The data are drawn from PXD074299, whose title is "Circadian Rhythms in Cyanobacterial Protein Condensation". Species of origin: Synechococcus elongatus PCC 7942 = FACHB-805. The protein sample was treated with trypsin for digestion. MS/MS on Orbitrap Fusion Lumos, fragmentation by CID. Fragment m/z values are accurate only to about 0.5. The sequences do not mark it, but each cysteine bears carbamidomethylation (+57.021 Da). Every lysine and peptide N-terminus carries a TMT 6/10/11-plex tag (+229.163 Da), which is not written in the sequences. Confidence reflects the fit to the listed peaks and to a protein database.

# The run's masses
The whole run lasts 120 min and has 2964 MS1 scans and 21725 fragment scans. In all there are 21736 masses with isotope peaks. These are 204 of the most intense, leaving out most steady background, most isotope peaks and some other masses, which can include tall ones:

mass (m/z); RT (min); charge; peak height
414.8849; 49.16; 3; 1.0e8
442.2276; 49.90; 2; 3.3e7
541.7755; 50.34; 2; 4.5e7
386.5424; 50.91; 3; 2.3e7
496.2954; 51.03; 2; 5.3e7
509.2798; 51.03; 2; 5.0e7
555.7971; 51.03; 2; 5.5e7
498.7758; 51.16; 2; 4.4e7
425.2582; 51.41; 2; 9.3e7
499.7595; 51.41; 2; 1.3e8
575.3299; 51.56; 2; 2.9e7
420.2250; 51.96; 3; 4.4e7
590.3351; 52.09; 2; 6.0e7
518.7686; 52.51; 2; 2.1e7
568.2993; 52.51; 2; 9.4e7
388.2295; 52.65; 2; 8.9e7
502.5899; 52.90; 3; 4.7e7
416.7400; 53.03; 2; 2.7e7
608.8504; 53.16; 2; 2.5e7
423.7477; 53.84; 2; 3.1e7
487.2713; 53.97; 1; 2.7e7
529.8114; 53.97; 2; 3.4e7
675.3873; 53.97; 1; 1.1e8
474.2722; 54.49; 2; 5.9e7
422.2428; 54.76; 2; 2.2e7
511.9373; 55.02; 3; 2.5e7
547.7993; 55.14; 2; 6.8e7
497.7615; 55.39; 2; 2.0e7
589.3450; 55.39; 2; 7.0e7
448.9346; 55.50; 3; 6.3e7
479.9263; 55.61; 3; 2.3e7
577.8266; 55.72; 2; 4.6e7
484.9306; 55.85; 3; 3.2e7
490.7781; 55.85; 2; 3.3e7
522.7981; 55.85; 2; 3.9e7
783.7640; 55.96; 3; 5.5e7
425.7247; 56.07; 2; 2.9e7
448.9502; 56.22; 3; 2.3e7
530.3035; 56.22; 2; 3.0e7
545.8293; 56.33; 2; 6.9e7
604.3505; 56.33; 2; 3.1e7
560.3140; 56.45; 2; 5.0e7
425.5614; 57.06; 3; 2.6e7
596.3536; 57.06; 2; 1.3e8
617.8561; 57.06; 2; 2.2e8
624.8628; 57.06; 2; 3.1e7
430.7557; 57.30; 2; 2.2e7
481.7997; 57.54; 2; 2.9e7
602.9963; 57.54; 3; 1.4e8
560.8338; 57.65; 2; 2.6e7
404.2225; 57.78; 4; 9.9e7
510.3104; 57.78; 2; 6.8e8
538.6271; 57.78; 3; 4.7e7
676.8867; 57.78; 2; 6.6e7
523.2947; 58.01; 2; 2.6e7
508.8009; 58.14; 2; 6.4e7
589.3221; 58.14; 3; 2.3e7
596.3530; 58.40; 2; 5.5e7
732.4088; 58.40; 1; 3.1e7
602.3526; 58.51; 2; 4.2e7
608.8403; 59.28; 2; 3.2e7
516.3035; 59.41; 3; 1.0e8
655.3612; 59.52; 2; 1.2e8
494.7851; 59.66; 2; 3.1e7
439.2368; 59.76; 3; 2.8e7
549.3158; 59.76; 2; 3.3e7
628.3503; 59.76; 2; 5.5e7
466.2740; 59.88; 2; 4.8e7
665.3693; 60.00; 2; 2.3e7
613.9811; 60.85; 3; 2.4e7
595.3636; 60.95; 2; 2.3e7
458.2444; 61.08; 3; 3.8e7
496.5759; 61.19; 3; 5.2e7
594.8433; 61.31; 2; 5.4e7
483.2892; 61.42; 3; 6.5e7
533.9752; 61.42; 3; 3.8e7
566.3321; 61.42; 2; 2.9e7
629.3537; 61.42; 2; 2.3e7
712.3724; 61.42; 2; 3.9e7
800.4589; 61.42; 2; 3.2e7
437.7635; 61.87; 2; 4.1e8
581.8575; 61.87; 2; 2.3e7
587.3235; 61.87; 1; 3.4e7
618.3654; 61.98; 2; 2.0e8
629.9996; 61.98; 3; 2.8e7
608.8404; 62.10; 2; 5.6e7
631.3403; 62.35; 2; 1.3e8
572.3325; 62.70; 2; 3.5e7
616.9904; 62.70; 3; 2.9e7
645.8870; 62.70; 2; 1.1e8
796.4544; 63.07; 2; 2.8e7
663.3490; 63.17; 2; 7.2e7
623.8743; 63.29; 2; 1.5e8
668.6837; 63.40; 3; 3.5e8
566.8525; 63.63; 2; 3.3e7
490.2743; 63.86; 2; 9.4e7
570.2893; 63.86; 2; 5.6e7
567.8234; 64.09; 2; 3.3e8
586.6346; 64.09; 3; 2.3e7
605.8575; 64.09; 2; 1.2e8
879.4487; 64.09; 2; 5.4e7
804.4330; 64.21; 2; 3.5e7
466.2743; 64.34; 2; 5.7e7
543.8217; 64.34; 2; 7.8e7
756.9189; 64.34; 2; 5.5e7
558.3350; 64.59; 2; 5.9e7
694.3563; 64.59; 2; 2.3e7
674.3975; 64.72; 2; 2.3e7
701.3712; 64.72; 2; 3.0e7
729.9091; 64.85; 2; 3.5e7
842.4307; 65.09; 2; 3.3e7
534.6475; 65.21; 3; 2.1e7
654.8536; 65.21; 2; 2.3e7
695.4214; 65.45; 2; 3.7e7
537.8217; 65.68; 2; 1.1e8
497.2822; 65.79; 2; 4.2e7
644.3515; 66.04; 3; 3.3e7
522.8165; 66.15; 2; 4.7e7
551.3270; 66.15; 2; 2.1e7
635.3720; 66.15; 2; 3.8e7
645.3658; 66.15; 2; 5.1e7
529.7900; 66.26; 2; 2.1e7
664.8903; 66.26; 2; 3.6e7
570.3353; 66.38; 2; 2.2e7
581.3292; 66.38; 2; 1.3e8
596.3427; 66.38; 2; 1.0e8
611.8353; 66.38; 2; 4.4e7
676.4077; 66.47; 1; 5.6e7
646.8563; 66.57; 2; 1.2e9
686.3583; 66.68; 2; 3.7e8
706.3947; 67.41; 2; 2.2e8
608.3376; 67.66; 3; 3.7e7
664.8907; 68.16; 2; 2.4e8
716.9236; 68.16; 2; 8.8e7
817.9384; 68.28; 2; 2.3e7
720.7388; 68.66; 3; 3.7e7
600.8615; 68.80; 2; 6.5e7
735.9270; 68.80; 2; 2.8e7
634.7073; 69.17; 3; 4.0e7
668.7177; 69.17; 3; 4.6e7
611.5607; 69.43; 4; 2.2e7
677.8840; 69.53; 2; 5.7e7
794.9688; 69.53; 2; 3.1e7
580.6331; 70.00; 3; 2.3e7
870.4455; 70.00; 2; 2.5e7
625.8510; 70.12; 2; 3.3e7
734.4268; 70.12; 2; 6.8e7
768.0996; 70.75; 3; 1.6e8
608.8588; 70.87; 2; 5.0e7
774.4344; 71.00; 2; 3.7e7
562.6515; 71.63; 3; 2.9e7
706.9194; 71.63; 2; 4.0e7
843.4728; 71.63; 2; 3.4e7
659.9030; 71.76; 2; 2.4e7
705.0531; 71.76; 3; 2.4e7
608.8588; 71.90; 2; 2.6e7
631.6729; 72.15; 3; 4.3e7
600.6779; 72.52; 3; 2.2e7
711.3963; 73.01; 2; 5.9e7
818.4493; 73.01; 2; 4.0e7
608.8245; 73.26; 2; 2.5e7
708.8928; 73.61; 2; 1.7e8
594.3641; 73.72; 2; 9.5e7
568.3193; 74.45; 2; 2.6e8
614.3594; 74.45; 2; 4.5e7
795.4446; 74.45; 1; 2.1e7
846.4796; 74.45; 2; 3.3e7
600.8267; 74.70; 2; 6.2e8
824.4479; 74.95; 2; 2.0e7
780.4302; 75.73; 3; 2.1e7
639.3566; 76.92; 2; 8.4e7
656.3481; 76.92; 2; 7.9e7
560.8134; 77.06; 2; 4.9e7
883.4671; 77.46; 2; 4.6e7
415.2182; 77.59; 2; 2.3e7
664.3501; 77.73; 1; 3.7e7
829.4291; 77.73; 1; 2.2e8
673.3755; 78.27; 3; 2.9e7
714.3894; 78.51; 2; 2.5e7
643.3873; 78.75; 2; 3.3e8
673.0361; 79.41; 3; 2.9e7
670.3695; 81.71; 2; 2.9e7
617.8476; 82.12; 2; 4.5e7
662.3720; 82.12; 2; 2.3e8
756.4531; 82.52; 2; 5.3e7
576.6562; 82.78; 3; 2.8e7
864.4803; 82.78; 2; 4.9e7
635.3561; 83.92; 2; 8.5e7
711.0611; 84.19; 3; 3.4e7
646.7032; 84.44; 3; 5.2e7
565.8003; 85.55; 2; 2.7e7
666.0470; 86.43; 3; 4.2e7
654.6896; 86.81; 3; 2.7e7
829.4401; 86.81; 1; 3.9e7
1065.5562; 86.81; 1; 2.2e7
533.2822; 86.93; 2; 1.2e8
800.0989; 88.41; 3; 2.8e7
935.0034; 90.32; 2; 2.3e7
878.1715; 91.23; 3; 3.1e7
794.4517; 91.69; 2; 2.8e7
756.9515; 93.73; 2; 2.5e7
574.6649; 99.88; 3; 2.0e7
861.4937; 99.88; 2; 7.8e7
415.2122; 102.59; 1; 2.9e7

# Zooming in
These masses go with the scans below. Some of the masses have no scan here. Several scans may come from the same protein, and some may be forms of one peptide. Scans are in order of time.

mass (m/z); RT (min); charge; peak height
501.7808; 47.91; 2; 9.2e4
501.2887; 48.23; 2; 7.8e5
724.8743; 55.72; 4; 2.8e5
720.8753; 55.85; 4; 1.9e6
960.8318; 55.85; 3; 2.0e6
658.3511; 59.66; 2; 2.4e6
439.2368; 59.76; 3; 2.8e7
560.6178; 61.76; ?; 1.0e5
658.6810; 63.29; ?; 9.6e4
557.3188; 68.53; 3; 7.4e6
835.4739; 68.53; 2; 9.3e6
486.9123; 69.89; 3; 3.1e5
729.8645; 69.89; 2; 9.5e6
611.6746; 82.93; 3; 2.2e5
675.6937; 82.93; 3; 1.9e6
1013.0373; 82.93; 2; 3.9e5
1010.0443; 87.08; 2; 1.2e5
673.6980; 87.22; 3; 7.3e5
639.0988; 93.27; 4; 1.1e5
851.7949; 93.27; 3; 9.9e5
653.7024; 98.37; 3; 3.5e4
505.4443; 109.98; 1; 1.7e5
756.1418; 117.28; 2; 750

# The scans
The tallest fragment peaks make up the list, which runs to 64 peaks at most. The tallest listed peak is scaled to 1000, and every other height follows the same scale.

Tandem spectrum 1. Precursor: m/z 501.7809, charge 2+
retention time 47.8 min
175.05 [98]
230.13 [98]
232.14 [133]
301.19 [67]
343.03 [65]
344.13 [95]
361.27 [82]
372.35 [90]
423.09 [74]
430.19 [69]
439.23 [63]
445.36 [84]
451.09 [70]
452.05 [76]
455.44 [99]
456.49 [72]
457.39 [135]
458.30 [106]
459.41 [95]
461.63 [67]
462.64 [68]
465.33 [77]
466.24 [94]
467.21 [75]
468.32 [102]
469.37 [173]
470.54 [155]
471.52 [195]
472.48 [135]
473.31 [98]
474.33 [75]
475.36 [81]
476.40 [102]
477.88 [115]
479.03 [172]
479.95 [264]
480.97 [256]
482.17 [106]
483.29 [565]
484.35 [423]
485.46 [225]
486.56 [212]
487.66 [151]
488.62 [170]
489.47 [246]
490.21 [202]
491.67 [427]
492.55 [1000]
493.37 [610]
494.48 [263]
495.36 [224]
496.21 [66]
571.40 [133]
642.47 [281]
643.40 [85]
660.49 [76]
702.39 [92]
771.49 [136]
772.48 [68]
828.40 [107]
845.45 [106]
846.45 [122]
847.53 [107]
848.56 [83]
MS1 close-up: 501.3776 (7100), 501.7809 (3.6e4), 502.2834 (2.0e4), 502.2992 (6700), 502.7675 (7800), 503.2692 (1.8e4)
Top candidate: AAQAAQ[Deamidated]GR, probability 99%
Source protein: Uncharacterized protein SEE0036 (SEE0036, Q8KPQ8)
Fragment assignments: 175.05 is y(1), 232.14 is y(2), 301.19 is b(1), 344.13 is y(3)-NH3 or a(2), 361.27 is y(3), 372.35 is b(2), 483.29 is b(3)-NH3, 492.55 is precursor-H2O++, 571.40 is b(4), 642.47 is b(5), 643.40 is b(5) 13C, 702.39 is y(7), 771.49 is b(6), 772.48 is b(6) 13C, 828.40 is b(7)

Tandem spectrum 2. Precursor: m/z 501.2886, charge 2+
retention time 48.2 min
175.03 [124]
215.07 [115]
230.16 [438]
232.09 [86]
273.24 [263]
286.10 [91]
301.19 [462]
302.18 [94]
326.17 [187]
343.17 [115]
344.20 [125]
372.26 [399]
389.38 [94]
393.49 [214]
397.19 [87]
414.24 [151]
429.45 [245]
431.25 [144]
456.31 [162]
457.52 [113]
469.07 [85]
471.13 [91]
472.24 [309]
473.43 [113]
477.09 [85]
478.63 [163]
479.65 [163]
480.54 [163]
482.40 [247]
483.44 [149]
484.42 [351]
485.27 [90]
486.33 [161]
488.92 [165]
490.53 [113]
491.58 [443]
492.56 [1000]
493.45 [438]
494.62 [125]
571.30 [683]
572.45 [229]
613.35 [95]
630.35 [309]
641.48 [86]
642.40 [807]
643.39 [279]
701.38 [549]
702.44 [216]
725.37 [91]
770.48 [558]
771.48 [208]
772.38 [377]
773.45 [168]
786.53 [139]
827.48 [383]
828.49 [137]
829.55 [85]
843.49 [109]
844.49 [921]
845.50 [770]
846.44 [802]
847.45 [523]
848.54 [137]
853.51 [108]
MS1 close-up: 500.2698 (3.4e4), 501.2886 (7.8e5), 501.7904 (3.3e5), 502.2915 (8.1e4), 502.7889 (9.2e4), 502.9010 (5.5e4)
Relative to scan 1, the neutral mass is about 0.98 Da lighter. Shared peaks include that scan's b(1), b(2), b(4), b(5), y(1) and y(2).
Top candidate: AAQAAQGR, probability 99%
Source protein: Uncharacterized protein SEE0036 (SEE0036, Q8KPQ8)
Fragment assignments: 175.03 is y(1), 232.09 is y(2), 273.24 is a(1), 301.19 is b(1), 343.17 is y(3)-NH3, 344.20 is a(2), 372.26 is b(2), 414.24 is y(4)-NH3, 431.25 is y(4), 472.24 is a(3), 482.40 is b(3)-H2O, 492.56 is precursor-H2O++, 571.30 is b(4), 572.45 is b(4) 13C, 613.35 is y(6)-NH3, 630.35 is y(6), 642.40 is b(5), 643.39 is b(5) 13C, 701.38 is y(7), 702.44 is y(7) 13C, 770.48 is b(6), 771.48 is b(6) 13C, 827.48 is b(7), 828.49 is b(7) 13C

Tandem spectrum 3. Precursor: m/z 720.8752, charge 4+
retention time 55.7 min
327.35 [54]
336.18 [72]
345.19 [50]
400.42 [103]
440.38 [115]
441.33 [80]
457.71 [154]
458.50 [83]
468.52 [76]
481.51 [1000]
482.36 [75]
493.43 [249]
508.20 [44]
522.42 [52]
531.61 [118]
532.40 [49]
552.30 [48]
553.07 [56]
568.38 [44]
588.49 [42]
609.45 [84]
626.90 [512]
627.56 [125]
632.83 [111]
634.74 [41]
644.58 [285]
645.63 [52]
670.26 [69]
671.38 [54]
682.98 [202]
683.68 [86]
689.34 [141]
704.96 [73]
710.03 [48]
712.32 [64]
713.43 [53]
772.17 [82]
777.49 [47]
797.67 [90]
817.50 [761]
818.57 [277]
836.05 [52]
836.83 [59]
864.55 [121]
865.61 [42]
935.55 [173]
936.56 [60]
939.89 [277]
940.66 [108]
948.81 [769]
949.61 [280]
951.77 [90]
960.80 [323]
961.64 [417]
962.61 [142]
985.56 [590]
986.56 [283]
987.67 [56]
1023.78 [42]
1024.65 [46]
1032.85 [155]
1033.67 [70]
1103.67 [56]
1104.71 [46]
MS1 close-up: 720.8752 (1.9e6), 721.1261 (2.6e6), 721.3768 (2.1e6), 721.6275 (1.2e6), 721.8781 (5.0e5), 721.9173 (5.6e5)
Top candidate: SVDGTQPAPQQSPAPQTPPAQQPPAR, probability 90%
Source protein: Uncharacterized protein SEE0036 (SEE0036, Q8KPQ8)
Fragment assignments: 440.38 is y(4), 481.51 is y(9)++, 568.38 is y(5), 588.49 is b(4), 644.58 is y(12)++, 689.34 is b(5), 772.17 is y(15)++, 797.67 is b(14)++, 817.50 is b(6), 818.57 is b(6) 13C, 836.05 is y(16)++, 864.55 is y(8), 865.61 is y(8) 13C, 948.81 is y(18)++, 951.77 is b(17)-H2O++, 960.80 is b(17)++, 961.64 is y(9), 962.61 is y(9) 13C, 985.56 is b(8), 986.56 is b(8) 13C, 1032.85 is y(20)++

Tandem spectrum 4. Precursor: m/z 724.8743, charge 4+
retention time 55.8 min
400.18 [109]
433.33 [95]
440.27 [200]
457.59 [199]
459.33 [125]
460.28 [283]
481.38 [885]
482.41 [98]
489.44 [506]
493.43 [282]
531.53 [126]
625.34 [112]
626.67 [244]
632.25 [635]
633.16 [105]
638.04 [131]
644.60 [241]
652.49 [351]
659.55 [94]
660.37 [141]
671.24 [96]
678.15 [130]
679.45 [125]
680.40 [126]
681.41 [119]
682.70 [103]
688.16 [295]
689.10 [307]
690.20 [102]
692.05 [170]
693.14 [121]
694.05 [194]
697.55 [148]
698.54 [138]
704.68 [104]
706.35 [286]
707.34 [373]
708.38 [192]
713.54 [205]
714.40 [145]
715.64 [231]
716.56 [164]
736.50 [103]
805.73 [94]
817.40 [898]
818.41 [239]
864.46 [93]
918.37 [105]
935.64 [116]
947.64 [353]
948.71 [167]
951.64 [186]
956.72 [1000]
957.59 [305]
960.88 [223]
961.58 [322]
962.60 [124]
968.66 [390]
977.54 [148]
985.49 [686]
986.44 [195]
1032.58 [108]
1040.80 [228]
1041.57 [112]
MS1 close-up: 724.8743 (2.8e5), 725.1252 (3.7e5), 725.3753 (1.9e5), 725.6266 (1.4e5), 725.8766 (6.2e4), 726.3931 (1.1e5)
Top candidate: SVDGTQPAPQQSPAP[Oxidation]QTPPAQQPPAR, probability 25%; SVDGTQPAPQQSP[Oxidation]APQTPPAQQPPAR, probability 5%; SVDGTQPAPQQSPAPQTP[Oxidation]PAQQPPAR, probability 5%
Localization is not certain.
Source protein: Uncharacterized protein SEE0036 (SEE0036, Q8KPQ8), if the peptide is right
Fragment assignments under the best match: 440.27 is y(4), 481.38 is y(9)++, 652.49 is y(12)++, 736.50 is y(14)++, 817.40 is b(6), 818.41 is b(6) 13C, 864.46 is y(8), 956.72 is y(18)++, 961.58 is y(9), 962.60 is y(9) 13C, 968.66 is b(17)++, 985.49 is b(8), 986.44 is b(8) 13C, 1040.80 is y(20)++

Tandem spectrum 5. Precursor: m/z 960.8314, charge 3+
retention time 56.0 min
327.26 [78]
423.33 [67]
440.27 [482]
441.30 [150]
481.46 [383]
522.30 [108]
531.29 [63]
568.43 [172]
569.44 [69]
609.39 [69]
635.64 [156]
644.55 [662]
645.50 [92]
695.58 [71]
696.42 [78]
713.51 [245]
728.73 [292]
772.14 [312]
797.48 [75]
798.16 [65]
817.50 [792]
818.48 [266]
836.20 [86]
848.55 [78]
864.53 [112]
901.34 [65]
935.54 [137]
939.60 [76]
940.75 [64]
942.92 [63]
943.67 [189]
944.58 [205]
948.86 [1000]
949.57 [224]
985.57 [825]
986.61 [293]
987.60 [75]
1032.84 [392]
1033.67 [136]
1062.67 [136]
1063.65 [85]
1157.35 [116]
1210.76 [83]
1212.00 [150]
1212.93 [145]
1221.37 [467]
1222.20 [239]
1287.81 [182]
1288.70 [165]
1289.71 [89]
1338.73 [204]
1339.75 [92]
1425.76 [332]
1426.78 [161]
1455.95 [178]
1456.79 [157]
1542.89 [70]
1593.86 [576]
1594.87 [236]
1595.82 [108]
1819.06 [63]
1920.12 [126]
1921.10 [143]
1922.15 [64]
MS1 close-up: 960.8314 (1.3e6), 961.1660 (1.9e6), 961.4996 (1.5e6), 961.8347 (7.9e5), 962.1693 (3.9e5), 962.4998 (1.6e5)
Same neutral mass as scan 3, at another charge and at about the same time. The peaks in common include that scan's y(5), y(8), y(9)++, y(12)++, y(15)++, y(16)++, y(18)++ and y(20)++.
Top candidate: SVDGTQPAPQQSPAPQTPPAQQPPAR, probability 99%
Source protein: Uncharacterized protein SEE0036 (SEE0036, Q8KPQ8)
Fragment assignments: 423.33 is y(4)-NH3, 440.27 is y(4), 441.30 is y(4) 13C, 481.46 is y(9)++, 531.29 is b(3), 568.43 is y(5), 569.44 is y(5) 13C, 644.55 is y(12)++, 696.42 is y(6), 713.51 is b(12)++, 728.73 is y(14)++, 772.14 is y(15)++, 797.48 is b(14)++, 817.50 is b(6), 818.48 is b(6) 13C, 836.20 is y(16)++, 864.53 is y(8), 939.60 is y(18)-H2O++, 944.58 is y(9)-NH3, 948.86 is y(18)++, 985.57 is b(8), 986.61 is b(8) 13C, 1032.84 is y(20)++, 1062.67 is y(10), 1063.65 is y(10) 13C, 1157.35 is b(21)++, 1210.76 is b(10), 1221.37 is b(22)++, 1287.81 is y(12), 1288.70 is y(12) 13C, 1338.73 is b(11), 1339.75 is b(11) 13C, 1425.76 is b(12), 1426.78 is b(12) 13C, 1455.95 is y(14), 1456.79 is y(14) 13C, 1542.89 is y(15), 1593.86 is b(14), 1594.87 is b(14) 13C, 1819.06 is b(16), 1920.12 is b(17), 1921.10 is b(17) 13C

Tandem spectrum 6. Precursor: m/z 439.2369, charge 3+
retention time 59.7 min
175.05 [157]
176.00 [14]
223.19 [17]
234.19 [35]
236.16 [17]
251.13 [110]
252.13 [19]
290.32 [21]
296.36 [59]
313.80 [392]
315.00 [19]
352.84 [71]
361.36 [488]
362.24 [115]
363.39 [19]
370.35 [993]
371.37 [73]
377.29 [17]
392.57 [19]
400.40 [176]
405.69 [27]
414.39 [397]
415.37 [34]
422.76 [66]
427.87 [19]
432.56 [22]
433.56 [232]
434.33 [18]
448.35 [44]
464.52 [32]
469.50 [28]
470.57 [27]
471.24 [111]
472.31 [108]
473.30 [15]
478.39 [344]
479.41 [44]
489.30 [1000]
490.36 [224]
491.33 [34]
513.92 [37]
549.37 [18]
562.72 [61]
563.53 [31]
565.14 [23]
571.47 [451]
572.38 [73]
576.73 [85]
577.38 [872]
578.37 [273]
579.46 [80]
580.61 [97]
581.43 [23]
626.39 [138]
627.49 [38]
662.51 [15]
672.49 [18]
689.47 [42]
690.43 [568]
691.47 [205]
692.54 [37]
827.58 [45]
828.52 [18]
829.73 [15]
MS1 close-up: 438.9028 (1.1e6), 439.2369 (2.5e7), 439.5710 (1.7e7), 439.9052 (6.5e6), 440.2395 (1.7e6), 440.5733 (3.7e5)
Top candidate: FAELHQADR, probability 99%
Source protein: Transaldolase (tal, Q5N127)
Fragment assignments: 175.05 is y(1), 313.80 is y(5)++, 361.36 is y(3), 362.24 is y(3) 13C, 370.35 is y(6)++, 414.39 is b(5)++, 433.56 is precursor-H2O+++, 448.35 is b(2), 471.24 is y(4)-H2O, 478.39 is b(6)++, 489.30 is y(4), 490.36 is y(4) 13C, 513.92 is b(7)++, 571.47 is b(8)++, 577.38 is b(3), 578.37 is b(3) 13C, 626.39 is y(5), 627.49 is y(5) 13C, 690.43 is b(4), 691.47 is b(4) 13C, 827.58 is b(5), 828.52 is b(5) 13C

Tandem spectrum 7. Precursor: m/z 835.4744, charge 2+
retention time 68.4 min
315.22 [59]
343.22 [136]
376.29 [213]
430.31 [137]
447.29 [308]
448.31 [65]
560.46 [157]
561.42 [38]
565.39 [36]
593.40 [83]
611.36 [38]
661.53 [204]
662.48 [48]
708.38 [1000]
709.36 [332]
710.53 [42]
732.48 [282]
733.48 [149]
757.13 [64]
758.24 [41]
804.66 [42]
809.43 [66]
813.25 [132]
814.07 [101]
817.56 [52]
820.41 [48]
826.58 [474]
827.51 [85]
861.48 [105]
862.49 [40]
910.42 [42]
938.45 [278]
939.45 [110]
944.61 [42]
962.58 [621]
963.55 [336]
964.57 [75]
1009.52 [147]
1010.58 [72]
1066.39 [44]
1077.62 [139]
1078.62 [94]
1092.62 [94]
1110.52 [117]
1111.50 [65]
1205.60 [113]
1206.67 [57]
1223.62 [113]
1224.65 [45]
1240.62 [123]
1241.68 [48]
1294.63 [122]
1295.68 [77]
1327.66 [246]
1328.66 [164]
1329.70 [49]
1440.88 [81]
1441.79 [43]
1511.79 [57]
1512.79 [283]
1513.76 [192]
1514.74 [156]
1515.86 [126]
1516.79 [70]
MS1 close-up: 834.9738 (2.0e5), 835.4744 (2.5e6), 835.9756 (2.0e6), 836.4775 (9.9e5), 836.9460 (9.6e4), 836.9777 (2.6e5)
Top candidate: LSYDTEATIAK, probability 99%
Source protein: Transaldolase (tal, Q5N127)
Fragment assignments: 315.22 is a(1), 343.22 is b(1), 376.29 is y(1), 430.31 is b(2), 447.29 is y(2), 448.31 is y(2) 13C, 560.46 is y(3), 561.42 is y(3) 13C, 565.39 is a(3), 593.40 is b(3), 661.53 is y(4), 662.48 is y(4) 13C, 708.38 is b(4), 709.36 is b(4) 13C, 732.48 is y(5), 733.48 is y(5) 13C, 809.43 is b(5), 826.58 is precursor-H2O++, 861.48 is y(6), 862.49 is y(6) 13C, 910.42 is a(6), 938.45 is b(6), 939.45 is b(6) 13C, 944.61 is y(7)-H2O, 962.58 is y(7), 963.55 is y(7) 13C, 1009.52 is b(7), 1010.58 is b(7) 13C, 1077.62 is y(8), 1078.62 is y(8) 13C, 1092.62 is b(8)-H2O, 1110.52 is b(8), 1111.50 is b(8) 13C, 1205.60 is b(9)-H2O, 1206.67 is b(9)-H2O 13C, 1223.62 is b(9), 1224.65 is b(9) 13C, 1240.62 is y(9), 1241.68 is y(9) 13C, 1294.63 is b(10), 1295.68 is b(10) 13C, 1327.66 is y(10), 1328.66 is y(10) 13C

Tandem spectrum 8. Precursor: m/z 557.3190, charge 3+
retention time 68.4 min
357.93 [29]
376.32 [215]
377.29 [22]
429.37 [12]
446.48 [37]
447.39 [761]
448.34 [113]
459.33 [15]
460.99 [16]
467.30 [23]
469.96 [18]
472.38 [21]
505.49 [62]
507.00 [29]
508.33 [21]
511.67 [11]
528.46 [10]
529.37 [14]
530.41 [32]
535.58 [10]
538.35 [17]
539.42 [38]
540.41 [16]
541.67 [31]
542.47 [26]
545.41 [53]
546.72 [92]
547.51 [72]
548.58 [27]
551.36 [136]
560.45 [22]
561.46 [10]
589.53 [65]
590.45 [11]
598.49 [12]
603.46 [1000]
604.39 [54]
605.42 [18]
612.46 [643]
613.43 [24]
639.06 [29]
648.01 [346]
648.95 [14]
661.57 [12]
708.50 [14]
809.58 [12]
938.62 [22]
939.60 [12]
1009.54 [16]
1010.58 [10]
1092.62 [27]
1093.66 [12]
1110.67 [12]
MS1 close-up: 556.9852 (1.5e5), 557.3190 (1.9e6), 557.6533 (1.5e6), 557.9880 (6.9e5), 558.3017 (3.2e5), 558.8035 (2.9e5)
Same neutral mass as scan 7, in a different charge state and at about the same time. Recurring here: that scan's b(6), y(1), y(2) and y(3).
Top candidate: LSYDTEATIAK, probability 99%
Source protein: Transaldolase (tal, Q5N127)
Fragment assignments: 376.32 is y(1), 377.29 is y(1) 13C, 447.39 is y(2), 448.34 is y(2) 13C, 505.49 is b(7)++, 530.41 is y(8)-H2O++, 539.42 is y(8)++, 546.72 is b(8)-H2O++, 551.36 is precursor-H2O+++, 560.45 is y(3), 561.46 is y(3) 13C, 603.46 is b(9)-H2O++, 612.46 is b(9)++, 639.06 is b(10)-H2O++, 648.01 is b(10)++, 938.62 is b(6), 939.60 is b(6) 13C, 1092.62 is b(8)-H2O, 1093.66 is b(8)-H2O 13C

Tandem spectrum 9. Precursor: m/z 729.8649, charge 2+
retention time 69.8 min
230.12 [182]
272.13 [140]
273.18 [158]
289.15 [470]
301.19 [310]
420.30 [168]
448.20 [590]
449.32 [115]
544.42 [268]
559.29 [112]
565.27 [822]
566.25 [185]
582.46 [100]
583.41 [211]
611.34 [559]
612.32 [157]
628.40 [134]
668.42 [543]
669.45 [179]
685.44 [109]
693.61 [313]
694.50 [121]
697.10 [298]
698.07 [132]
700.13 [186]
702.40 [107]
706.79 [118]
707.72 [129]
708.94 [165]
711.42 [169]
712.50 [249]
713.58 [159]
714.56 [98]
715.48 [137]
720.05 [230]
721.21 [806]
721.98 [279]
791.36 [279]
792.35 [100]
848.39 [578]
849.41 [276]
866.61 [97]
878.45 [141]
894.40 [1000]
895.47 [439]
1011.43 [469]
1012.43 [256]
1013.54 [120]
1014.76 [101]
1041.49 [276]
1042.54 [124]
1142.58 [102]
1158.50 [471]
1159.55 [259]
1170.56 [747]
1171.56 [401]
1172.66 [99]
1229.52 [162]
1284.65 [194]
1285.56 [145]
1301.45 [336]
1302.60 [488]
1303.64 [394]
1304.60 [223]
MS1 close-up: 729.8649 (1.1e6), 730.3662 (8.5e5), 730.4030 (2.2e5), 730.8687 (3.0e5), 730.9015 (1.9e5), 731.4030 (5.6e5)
Top candidate: AFYGPEFENR, probability 99%
Source protein: Beta-lactamase class A catalytic domain-containing protein (Synpcc7942_0826, Q31Q11)
Fragment assignments: 272.13 is y(2)-NH3, 273.18 is a(1), 289.15 is y(2), 301.19 is b(1), 420.30 is a(2), 448.20 is b(2), 449.32 is b(2) 13C, 565.27 is y(4), 566.25 is y(4) 13C, 583.41 is a(3), 611.34 is b(3), 612.32 is b(3) 13C, 668.42 is b(4), 669.45 is b(4) 13C, 721.21 is precursor-H2O++, 791.36 is y(6), 792.35 is y(6) 13C, 848.39 is y(7), 849.41 is y(7) 13C, 894.40 is b(6), 895.47 is b(6) 13C, 1011.43 is y(8), 1012.43 is y(8) 13C, 1041.49 is b(7), 1042.54 is b(7) 13C, 1142.58 is a(8), 1158.50 is y(9), 1159.55 is y(9) 13C, 1170.56 is b(8), 1171.56 is b(8) 13C, 1284.65 is b(9), 1285.56 is b(9) 13C

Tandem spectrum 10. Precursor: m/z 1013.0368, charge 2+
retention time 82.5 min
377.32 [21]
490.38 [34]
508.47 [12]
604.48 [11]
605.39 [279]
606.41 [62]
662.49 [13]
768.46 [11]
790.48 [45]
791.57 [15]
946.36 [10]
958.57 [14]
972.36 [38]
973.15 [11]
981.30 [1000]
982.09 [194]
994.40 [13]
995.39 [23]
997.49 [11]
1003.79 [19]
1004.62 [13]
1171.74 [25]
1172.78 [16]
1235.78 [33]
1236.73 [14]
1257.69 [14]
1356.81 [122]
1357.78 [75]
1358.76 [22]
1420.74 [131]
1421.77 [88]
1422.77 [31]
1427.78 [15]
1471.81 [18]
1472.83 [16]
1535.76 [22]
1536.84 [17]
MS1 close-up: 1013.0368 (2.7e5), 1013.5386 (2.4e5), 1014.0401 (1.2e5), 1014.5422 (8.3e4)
Top candidate: FIN[Deamidated]GQPAGLEAVYLM[Oxidation]R, probability 98%
Source protein: Photosystem II reaction center Psb28 protein (psb28, Q31ML0)
Fragment assignments: 377.32 is b(1), 490.38 is b(2), 605.39 is b(3), 606.41 is b(3) 13C, 768.46 is y(6), 790.48 is b(5), 791.57 is b(5) 13C, 958.57 is b(7), 1235.78 is y(11), 1236.73 is y(11) 13C, 1257.69 is b(10), 1420.74 is y(13), 1421.77 is y(13) 13C, 1427.78 is b(12), 1535.76 is y(14), 1536.84 is y(14) 13C

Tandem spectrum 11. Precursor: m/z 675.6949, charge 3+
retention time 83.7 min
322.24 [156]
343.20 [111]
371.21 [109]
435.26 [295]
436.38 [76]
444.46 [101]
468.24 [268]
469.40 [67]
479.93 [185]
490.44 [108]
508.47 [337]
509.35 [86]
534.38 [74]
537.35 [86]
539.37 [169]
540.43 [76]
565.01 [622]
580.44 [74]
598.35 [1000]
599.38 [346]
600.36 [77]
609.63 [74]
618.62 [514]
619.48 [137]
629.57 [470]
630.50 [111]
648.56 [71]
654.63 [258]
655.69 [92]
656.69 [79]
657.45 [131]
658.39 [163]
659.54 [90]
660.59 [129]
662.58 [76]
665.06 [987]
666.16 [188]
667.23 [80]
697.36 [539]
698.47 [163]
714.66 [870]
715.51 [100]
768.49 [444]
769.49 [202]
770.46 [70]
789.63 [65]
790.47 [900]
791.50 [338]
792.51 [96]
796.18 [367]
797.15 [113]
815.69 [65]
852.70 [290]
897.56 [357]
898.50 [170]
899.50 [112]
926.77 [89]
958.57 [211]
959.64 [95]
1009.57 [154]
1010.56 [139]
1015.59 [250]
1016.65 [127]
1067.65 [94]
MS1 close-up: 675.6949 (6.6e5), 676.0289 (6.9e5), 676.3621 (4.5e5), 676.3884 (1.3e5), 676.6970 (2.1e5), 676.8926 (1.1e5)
The same neutral mass as scan 10, in a different charge state. Shared peaks include that scan's b(2), b(5), b(7) and y(6).
Top candidate: FIN[Deamidated]GQPAGLEAVYLM[Oxidation]R, probability 95%
Source protein: Photosystem II reaction center Psb28 protein (psb28, Q31ML0)
Fragment assignments: 322.24 is y(2), 435.26 is y(3), 436.38 is y(3) 13C, 490.44 is b(2), 508.47 is b(8)++, 534.38 is y(9)++, 565.01 is b(9)++, 580.44 is y(4)-H2O, 598.35 is y(4), 599.38 is y(4) 13C, 618.62 is y(11)++, 629.57 is b(10)++, 662.58 is b(4), 665.06 is b(11)++, 697.36 is y(5), 698.47 is y(5) 13C, 714.66 is b(12)++, 768.49 is y(6), 769.49 is y(6) 13C, 790.47 is b(5), 791.50 is b(5) 13C, 796.18 is b(13)++, 852.70 is b(14)++, 897.56 is y(7), 898.50 is y(7) 13C, 958.57 is b(7), 959.64 is b(7) 13C, 1015.59 is b(8), 1016.65 is b(8) 13C, 1067.65 is y(9)

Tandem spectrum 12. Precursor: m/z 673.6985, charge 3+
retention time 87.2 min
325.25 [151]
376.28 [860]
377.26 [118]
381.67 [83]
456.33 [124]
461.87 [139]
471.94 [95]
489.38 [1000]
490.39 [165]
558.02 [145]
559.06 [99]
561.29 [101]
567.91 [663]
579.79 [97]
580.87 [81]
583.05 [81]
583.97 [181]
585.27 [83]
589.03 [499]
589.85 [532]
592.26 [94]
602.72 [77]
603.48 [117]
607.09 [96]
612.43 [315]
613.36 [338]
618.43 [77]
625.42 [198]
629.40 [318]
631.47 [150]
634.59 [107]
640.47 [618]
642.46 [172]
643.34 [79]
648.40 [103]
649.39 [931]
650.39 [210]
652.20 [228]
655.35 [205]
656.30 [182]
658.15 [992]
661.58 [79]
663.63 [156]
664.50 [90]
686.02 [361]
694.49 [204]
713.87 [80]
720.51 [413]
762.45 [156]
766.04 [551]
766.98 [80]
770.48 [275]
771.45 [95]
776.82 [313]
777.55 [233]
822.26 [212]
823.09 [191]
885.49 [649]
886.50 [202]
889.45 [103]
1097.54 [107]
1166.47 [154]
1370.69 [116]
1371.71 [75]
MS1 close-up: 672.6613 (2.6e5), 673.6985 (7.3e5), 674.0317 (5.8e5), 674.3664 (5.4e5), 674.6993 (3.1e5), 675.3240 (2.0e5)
Top candidate: LLWQDPDCLCLK, probability 99%
Source protein: Hfq-related domain-containing protein (Synpcc7942_1926, Q31LW3)
Fragment assignments: 325.25 is y(3)++, 376.28 is y(1), 377.26 is y(1) 13C, 456.33 is b(2), 461.87 is y(5)++, 489.38 is y(2), 490.39 is y(2) 13C, 567.91 is y(7)++, 625.42 is y(8)++, 629.40 is b(8)++, 631.47 is y(3)-H2O, 642.46 is b(3), 643.34 is b(3) 13C, 649.39 is y(3), 650.39 is y(3) 13C, 686.02 is b(9)++, 762.45 is y(4), 766.04 is b(10)++, 770.48 is b(4), 771.45 is b(4) 13C, 885.49 is b(5), 886.50 is b(5) 13C, 1097.54 is b(7), 1370.69 is b(9), 1371.71 is b(9) 13C

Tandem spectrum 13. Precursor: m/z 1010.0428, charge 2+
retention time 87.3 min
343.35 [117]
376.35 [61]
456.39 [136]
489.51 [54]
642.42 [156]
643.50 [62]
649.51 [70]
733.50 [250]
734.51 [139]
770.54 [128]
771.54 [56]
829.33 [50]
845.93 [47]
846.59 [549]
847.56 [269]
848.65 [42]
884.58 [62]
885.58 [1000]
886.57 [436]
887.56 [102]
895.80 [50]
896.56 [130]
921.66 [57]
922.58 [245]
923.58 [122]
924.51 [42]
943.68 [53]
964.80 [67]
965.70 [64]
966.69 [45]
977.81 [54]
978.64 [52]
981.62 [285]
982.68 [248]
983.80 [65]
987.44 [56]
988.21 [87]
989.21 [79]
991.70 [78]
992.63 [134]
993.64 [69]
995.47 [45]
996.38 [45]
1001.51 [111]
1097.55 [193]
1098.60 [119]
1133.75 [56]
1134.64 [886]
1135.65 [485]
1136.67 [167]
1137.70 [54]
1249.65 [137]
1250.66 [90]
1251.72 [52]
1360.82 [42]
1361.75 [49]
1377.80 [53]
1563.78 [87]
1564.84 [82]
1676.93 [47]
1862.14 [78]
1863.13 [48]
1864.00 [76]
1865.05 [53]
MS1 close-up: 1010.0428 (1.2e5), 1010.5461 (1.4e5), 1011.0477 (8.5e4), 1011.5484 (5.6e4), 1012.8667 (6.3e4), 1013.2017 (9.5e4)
The same neutral mass as scan 12, in a different charge state and at about the same time. Shared peaks include that scan's b(2), b(3), b(4), b(5), b(7), y(1), y(2) and y(3).
Top candidate: LLWQDPDCLCLK, probability 99%
Source protein: Hfq-related domain-containing protein (Synpcc7942_1926, Q31LW3)
Fragment assignments: 343.35 is b(1), 376.35 is y(1), 456.39 is b(2), 489.51 is y(2), 642.42 is b(3), 643.50 is b(3) 13C, 649.51 is y(3), 770.54 is b(4), 771.54 is b(4) 13C, 885.58 is b(5), 886.57 is b(5) 13C, 922.58 is y(5), 923.58 is y(5) 13C, 1097.55 is b(7), 1098.60 is b(7) 13C, 1134.64 is y(7), 1135.65 is y(7) 13C, 1249.65 is y(8), 1250.66 is y(8) 13C, 1360.82 is y(9)-NH3, 1377.80 is y(9), 1563.78 is y(10), 1564.84 is y(10) 13C, 1676.93 is y(11)

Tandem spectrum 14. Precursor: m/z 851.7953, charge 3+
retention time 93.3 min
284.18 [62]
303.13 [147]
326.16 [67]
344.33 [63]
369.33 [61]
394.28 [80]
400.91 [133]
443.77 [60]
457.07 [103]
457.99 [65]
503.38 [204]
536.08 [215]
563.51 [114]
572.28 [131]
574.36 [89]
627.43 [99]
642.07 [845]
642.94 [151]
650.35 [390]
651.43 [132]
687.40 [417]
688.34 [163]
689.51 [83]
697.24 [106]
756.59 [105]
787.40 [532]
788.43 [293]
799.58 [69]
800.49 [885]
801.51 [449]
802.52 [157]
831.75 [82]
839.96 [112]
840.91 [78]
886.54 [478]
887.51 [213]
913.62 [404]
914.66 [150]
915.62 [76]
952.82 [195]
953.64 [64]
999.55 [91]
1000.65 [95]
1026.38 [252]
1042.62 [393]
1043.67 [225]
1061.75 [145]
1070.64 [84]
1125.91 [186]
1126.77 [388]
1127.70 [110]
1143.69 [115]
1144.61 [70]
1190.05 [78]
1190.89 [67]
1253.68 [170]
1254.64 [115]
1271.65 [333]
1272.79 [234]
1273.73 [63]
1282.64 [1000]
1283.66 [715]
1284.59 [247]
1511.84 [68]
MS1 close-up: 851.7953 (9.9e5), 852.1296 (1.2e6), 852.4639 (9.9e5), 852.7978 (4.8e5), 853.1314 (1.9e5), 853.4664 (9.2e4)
Top candidate: LCALLLETQPDAIVHFAEQR, probability 99%
Source protein: SqdB (sqdB, Q54734)
Fragment assignments: 303.13 is y(2), 326.16 is y(5)++, 344.33 is b(4)++, 394.28 is y(6)++, 400.91 is b(5)++, 443.77 is y(7)++, 503.38 is b(2) or y(4), 536.08 is y(9)++, 574.36 is b(3), 642.07 is y(11)++, 650.35 is y(5), 651.43 is y(5) 13C, 687.40 is b(4), 688.34 is b(4) 13C, 756.59 is y(13)++, 787.40 is y(6), 788.43 is y(6) 13C, 800.49 is b(5), 801.51 is b(5) 13C, 886.54 is y(7), 887.51 is y(7) 13C, 913.62 is b(6), 914.66 is b(6) 13C, 952.82 is b(15)++, 999.55 is y(8), 1026.38 is y(18)++ or b(16)++, 1042.62 is b(7), 1043.67 is b(7) 13C, 1061.75 is b(17)++, 1070.64 is y(9), 1143.69 is b(8), 1144.61 is b(8) 13C, 1190.05 is b(19)++, 1253.68 is b(9)-H2O, 1254.64 is b(9)-H2O 13C, 1271.65 is b(9), 1272.79 is b(9) 13C, 1282.64 is y(11), 1283.66 is y(11) 13C, 1511.84 is y(13)

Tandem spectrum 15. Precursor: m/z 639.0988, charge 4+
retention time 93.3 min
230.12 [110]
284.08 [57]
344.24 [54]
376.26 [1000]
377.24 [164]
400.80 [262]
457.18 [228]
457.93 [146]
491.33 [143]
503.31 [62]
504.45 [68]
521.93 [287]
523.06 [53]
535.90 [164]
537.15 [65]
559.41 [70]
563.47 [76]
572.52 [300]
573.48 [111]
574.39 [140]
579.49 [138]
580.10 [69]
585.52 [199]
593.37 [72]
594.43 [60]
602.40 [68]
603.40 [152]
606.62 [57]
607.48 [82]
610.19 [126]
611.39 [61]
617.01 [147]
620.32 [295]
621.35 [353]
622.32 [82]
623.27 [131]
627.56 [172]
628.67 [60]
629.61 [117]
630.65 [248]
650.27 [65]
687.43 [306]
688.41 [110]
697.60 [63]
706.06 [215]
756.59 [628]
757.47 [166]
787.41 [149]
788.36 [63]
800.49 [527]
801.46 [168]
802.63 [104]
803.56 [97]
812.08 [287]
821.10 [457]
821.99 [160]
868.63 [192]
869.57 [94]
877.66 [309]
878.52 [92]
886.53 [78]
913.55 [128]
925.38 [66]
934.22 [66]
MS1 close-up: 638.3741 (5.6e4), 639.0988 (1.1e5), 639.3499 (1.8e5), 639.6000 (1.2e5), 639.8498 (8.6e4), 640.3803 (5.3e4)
Same neutral mass as scan 14, in a different charge state and at about the same time. The peaks in common include scan 14's b(4), b(5), b(6), y(5), y(6), y(7), y(9)++ and y(13)++.
Top candidate: LCALLLETQPDAIVHFAEQR, probability 99%
Source protein: SqdB (sqdB, Q54734)
Fragment assignments: 535.90 is y(9)++, 572.52 is b(8)++, 574.39 is b(3), 593.37 is y(10)++, 623.27 is y(16)+++, 650.27 is y(5), 687.43 is b(4), 688.41 is b(4) 13C, 706.06 is y(12)++, 756.59 is y(13)++, 787.41 is y(6), 788.36 is y(6) 13C, 800.49 is b(5), 801.46 is b(5) 13C, 821.10 is y(14)++, 877.66 is y(15)++, 886.53 is y(7), 913.55 is b(6), 934.22 is y(16)++

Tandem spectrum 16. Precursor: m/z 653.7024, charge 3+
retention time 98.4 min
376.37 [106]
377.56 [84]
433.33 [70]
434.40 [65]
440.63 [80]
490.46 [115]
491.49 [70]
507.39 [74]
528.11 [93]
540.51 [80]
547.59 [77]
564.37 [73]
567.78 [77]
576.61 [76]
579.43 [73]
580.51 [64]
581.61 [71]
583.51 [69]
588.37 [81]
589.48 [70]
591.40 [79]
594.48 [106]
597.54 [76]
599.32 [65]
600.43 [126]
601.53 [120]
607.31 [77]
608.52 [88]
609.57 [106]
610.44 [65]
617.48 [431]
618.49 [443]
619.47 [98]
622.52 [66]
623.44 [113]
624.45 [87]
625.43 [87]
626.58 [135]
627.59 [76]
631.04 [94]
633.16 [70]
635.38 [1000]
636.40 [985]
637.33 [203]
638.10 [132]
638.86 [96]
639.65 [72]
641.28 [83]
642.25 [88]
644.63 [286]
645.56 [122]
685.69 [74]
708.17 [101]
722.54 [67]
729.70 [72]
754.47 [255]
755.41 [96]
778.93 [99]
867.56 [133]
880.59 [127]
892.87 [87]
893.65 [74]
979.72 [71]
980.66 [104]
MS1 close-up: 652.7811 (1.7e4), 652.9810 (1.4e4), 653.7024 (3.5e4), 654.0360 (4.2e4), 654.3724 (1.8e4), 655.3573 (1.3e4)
Top candidate: VFFEQVLIHDVLDR, probability 99%
Source protein: Permease (Synpcc7942_0518, Q31QW9)
Fragment assignments: 540.51 is y(9)++, 594.48 is b(8)-H2O++, 600.43 is y(5)-NH3, 617.48 is y(5), 623.44 is b(3), 729.70 is b(10)++, 754.47 is y(6), 755.41 is y(6) 13C, 778.93 is b(11)++, 867.56 is y(7), 880.59 is b(5), 979.72 is b(6), 980.66 is y(8)

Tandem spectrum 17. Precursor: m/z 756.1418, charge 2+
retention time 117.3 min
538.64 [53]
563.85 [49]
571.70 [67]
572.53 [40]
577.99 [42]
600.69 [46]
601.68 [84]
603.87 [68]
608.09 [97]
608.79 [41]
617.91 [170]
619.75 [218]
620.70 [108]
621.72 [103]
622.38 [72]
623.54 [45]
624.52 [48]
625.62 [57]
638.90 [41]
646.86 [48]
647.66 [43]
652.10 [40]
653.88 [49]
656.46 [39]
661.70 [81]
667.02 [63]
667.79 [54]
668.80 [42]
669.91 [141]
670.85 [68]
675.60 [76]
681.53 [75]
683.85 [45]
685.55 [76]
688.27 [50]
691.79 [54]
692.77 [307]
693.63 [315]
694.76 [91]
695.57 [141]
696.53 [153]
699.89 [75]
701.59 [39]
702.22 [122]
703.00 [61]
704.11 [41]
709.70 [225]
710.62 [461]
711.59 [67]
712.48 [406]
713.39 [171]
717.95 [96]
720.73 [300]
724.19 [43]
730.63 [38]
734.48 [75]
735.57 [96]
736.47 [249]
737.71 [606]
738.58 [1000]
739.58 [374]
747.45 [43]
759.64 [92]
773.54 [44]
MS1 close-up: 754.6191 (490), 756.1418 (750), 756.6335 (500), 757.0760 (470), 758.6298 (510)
Top candidate: unknown

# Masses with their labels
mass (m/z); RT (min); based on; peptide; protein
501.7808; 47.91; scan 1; AAQAAQ[Deamidated]GR; Uncharacterized protein SEE0036 (Q8KPQ8)
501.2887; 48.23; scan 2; AAQAAQGR; Uncharacterized protein SEE0036 (Q8KPQ8)
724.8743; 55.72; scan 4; SVDGTQPAPQQSPAP[Oxidation]QTPPAQQPPAR (only a guess); Uncharacterized protein SEE0036 (Q8KPQ8), if the peptide is right
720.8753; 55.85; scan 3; SVDGTQPAPQQSPAPQTPPAQQPPAR; Uncharacterized protein SEE0036 (Q8KPQ8)
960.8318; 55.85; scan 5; SVDGTQPAPQQSPAPQTPPAQQPPAR; Uncharacterized protein SEE0036 (Q8KPQ8)
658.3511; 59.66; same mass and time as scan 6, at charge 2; FAELHQADR; tal
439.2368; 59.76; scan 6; FAELHQADR; tal
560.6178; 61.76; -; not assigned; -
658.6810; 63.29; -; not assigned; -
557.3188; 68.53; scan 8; LSYDTEATIAK; tal
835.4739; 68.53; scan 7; LSYDTEATIAK; tal
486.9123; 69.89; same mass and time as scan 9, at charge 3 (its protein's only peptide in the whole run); AFYGPEFENR; Beta-lactamase class A catalytic domain-containing protein (Q31Q11) (rests on one peptide)
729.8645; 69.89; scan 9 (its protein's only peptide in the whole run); AFYGPEFENR; Beta-lactamase class A catalytic domain-containing protein (Q31Q11) (rests on one peptide)
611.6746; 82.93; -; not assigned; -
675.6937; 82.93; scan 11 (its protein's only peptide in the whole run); FIN[Deamidated]GQPAGLEAVYLM[Oxidation]R; psb28 (rests on one peptide)
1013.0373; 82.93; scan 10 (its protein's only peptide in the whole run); FIN[Deamidated]GQPAGLEAVYLM[Oxidation]R; psb28 (rests on one peptide)
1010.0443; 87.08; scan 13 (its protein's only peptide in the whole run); LLWQDPDCLCLK; Hfq-related domain-containing protein (Q31LW3) (rests on one peptide)
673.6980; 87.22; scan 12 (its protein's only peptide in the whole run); LLWQDPDCLCLK; Hfq-related domain-containing protein (Q31LW3) (rests on one peptide)
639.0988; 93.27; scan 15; LCALLLETQPDAIVHFAEQR; sqdB
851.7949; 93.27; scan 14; LCALLLETQPDAIVHFAEQR; sqdB
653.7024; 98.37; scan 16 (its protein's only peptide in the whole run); VFFEQVLIHDVLDR; Permease (Q31QW9) (rests on one peptide)
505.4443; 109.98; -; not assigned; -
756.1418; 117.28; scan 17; not assigned; -

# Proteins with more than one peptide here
- Scans 1, 2, 3 and 5: 2 peptides of Uncharacterized protein SEE0036 (SEE0036, Q8KPQ8). These scans cover residues 157-164 and 222-247 of its 247 residues. Scan 4 may belong here too.
- Scans 6, 7 and 8: 2 peptides of Transaldolase (tal, Q5N127). These scans cover residues 105-115 and 287-295 of its 397 residues.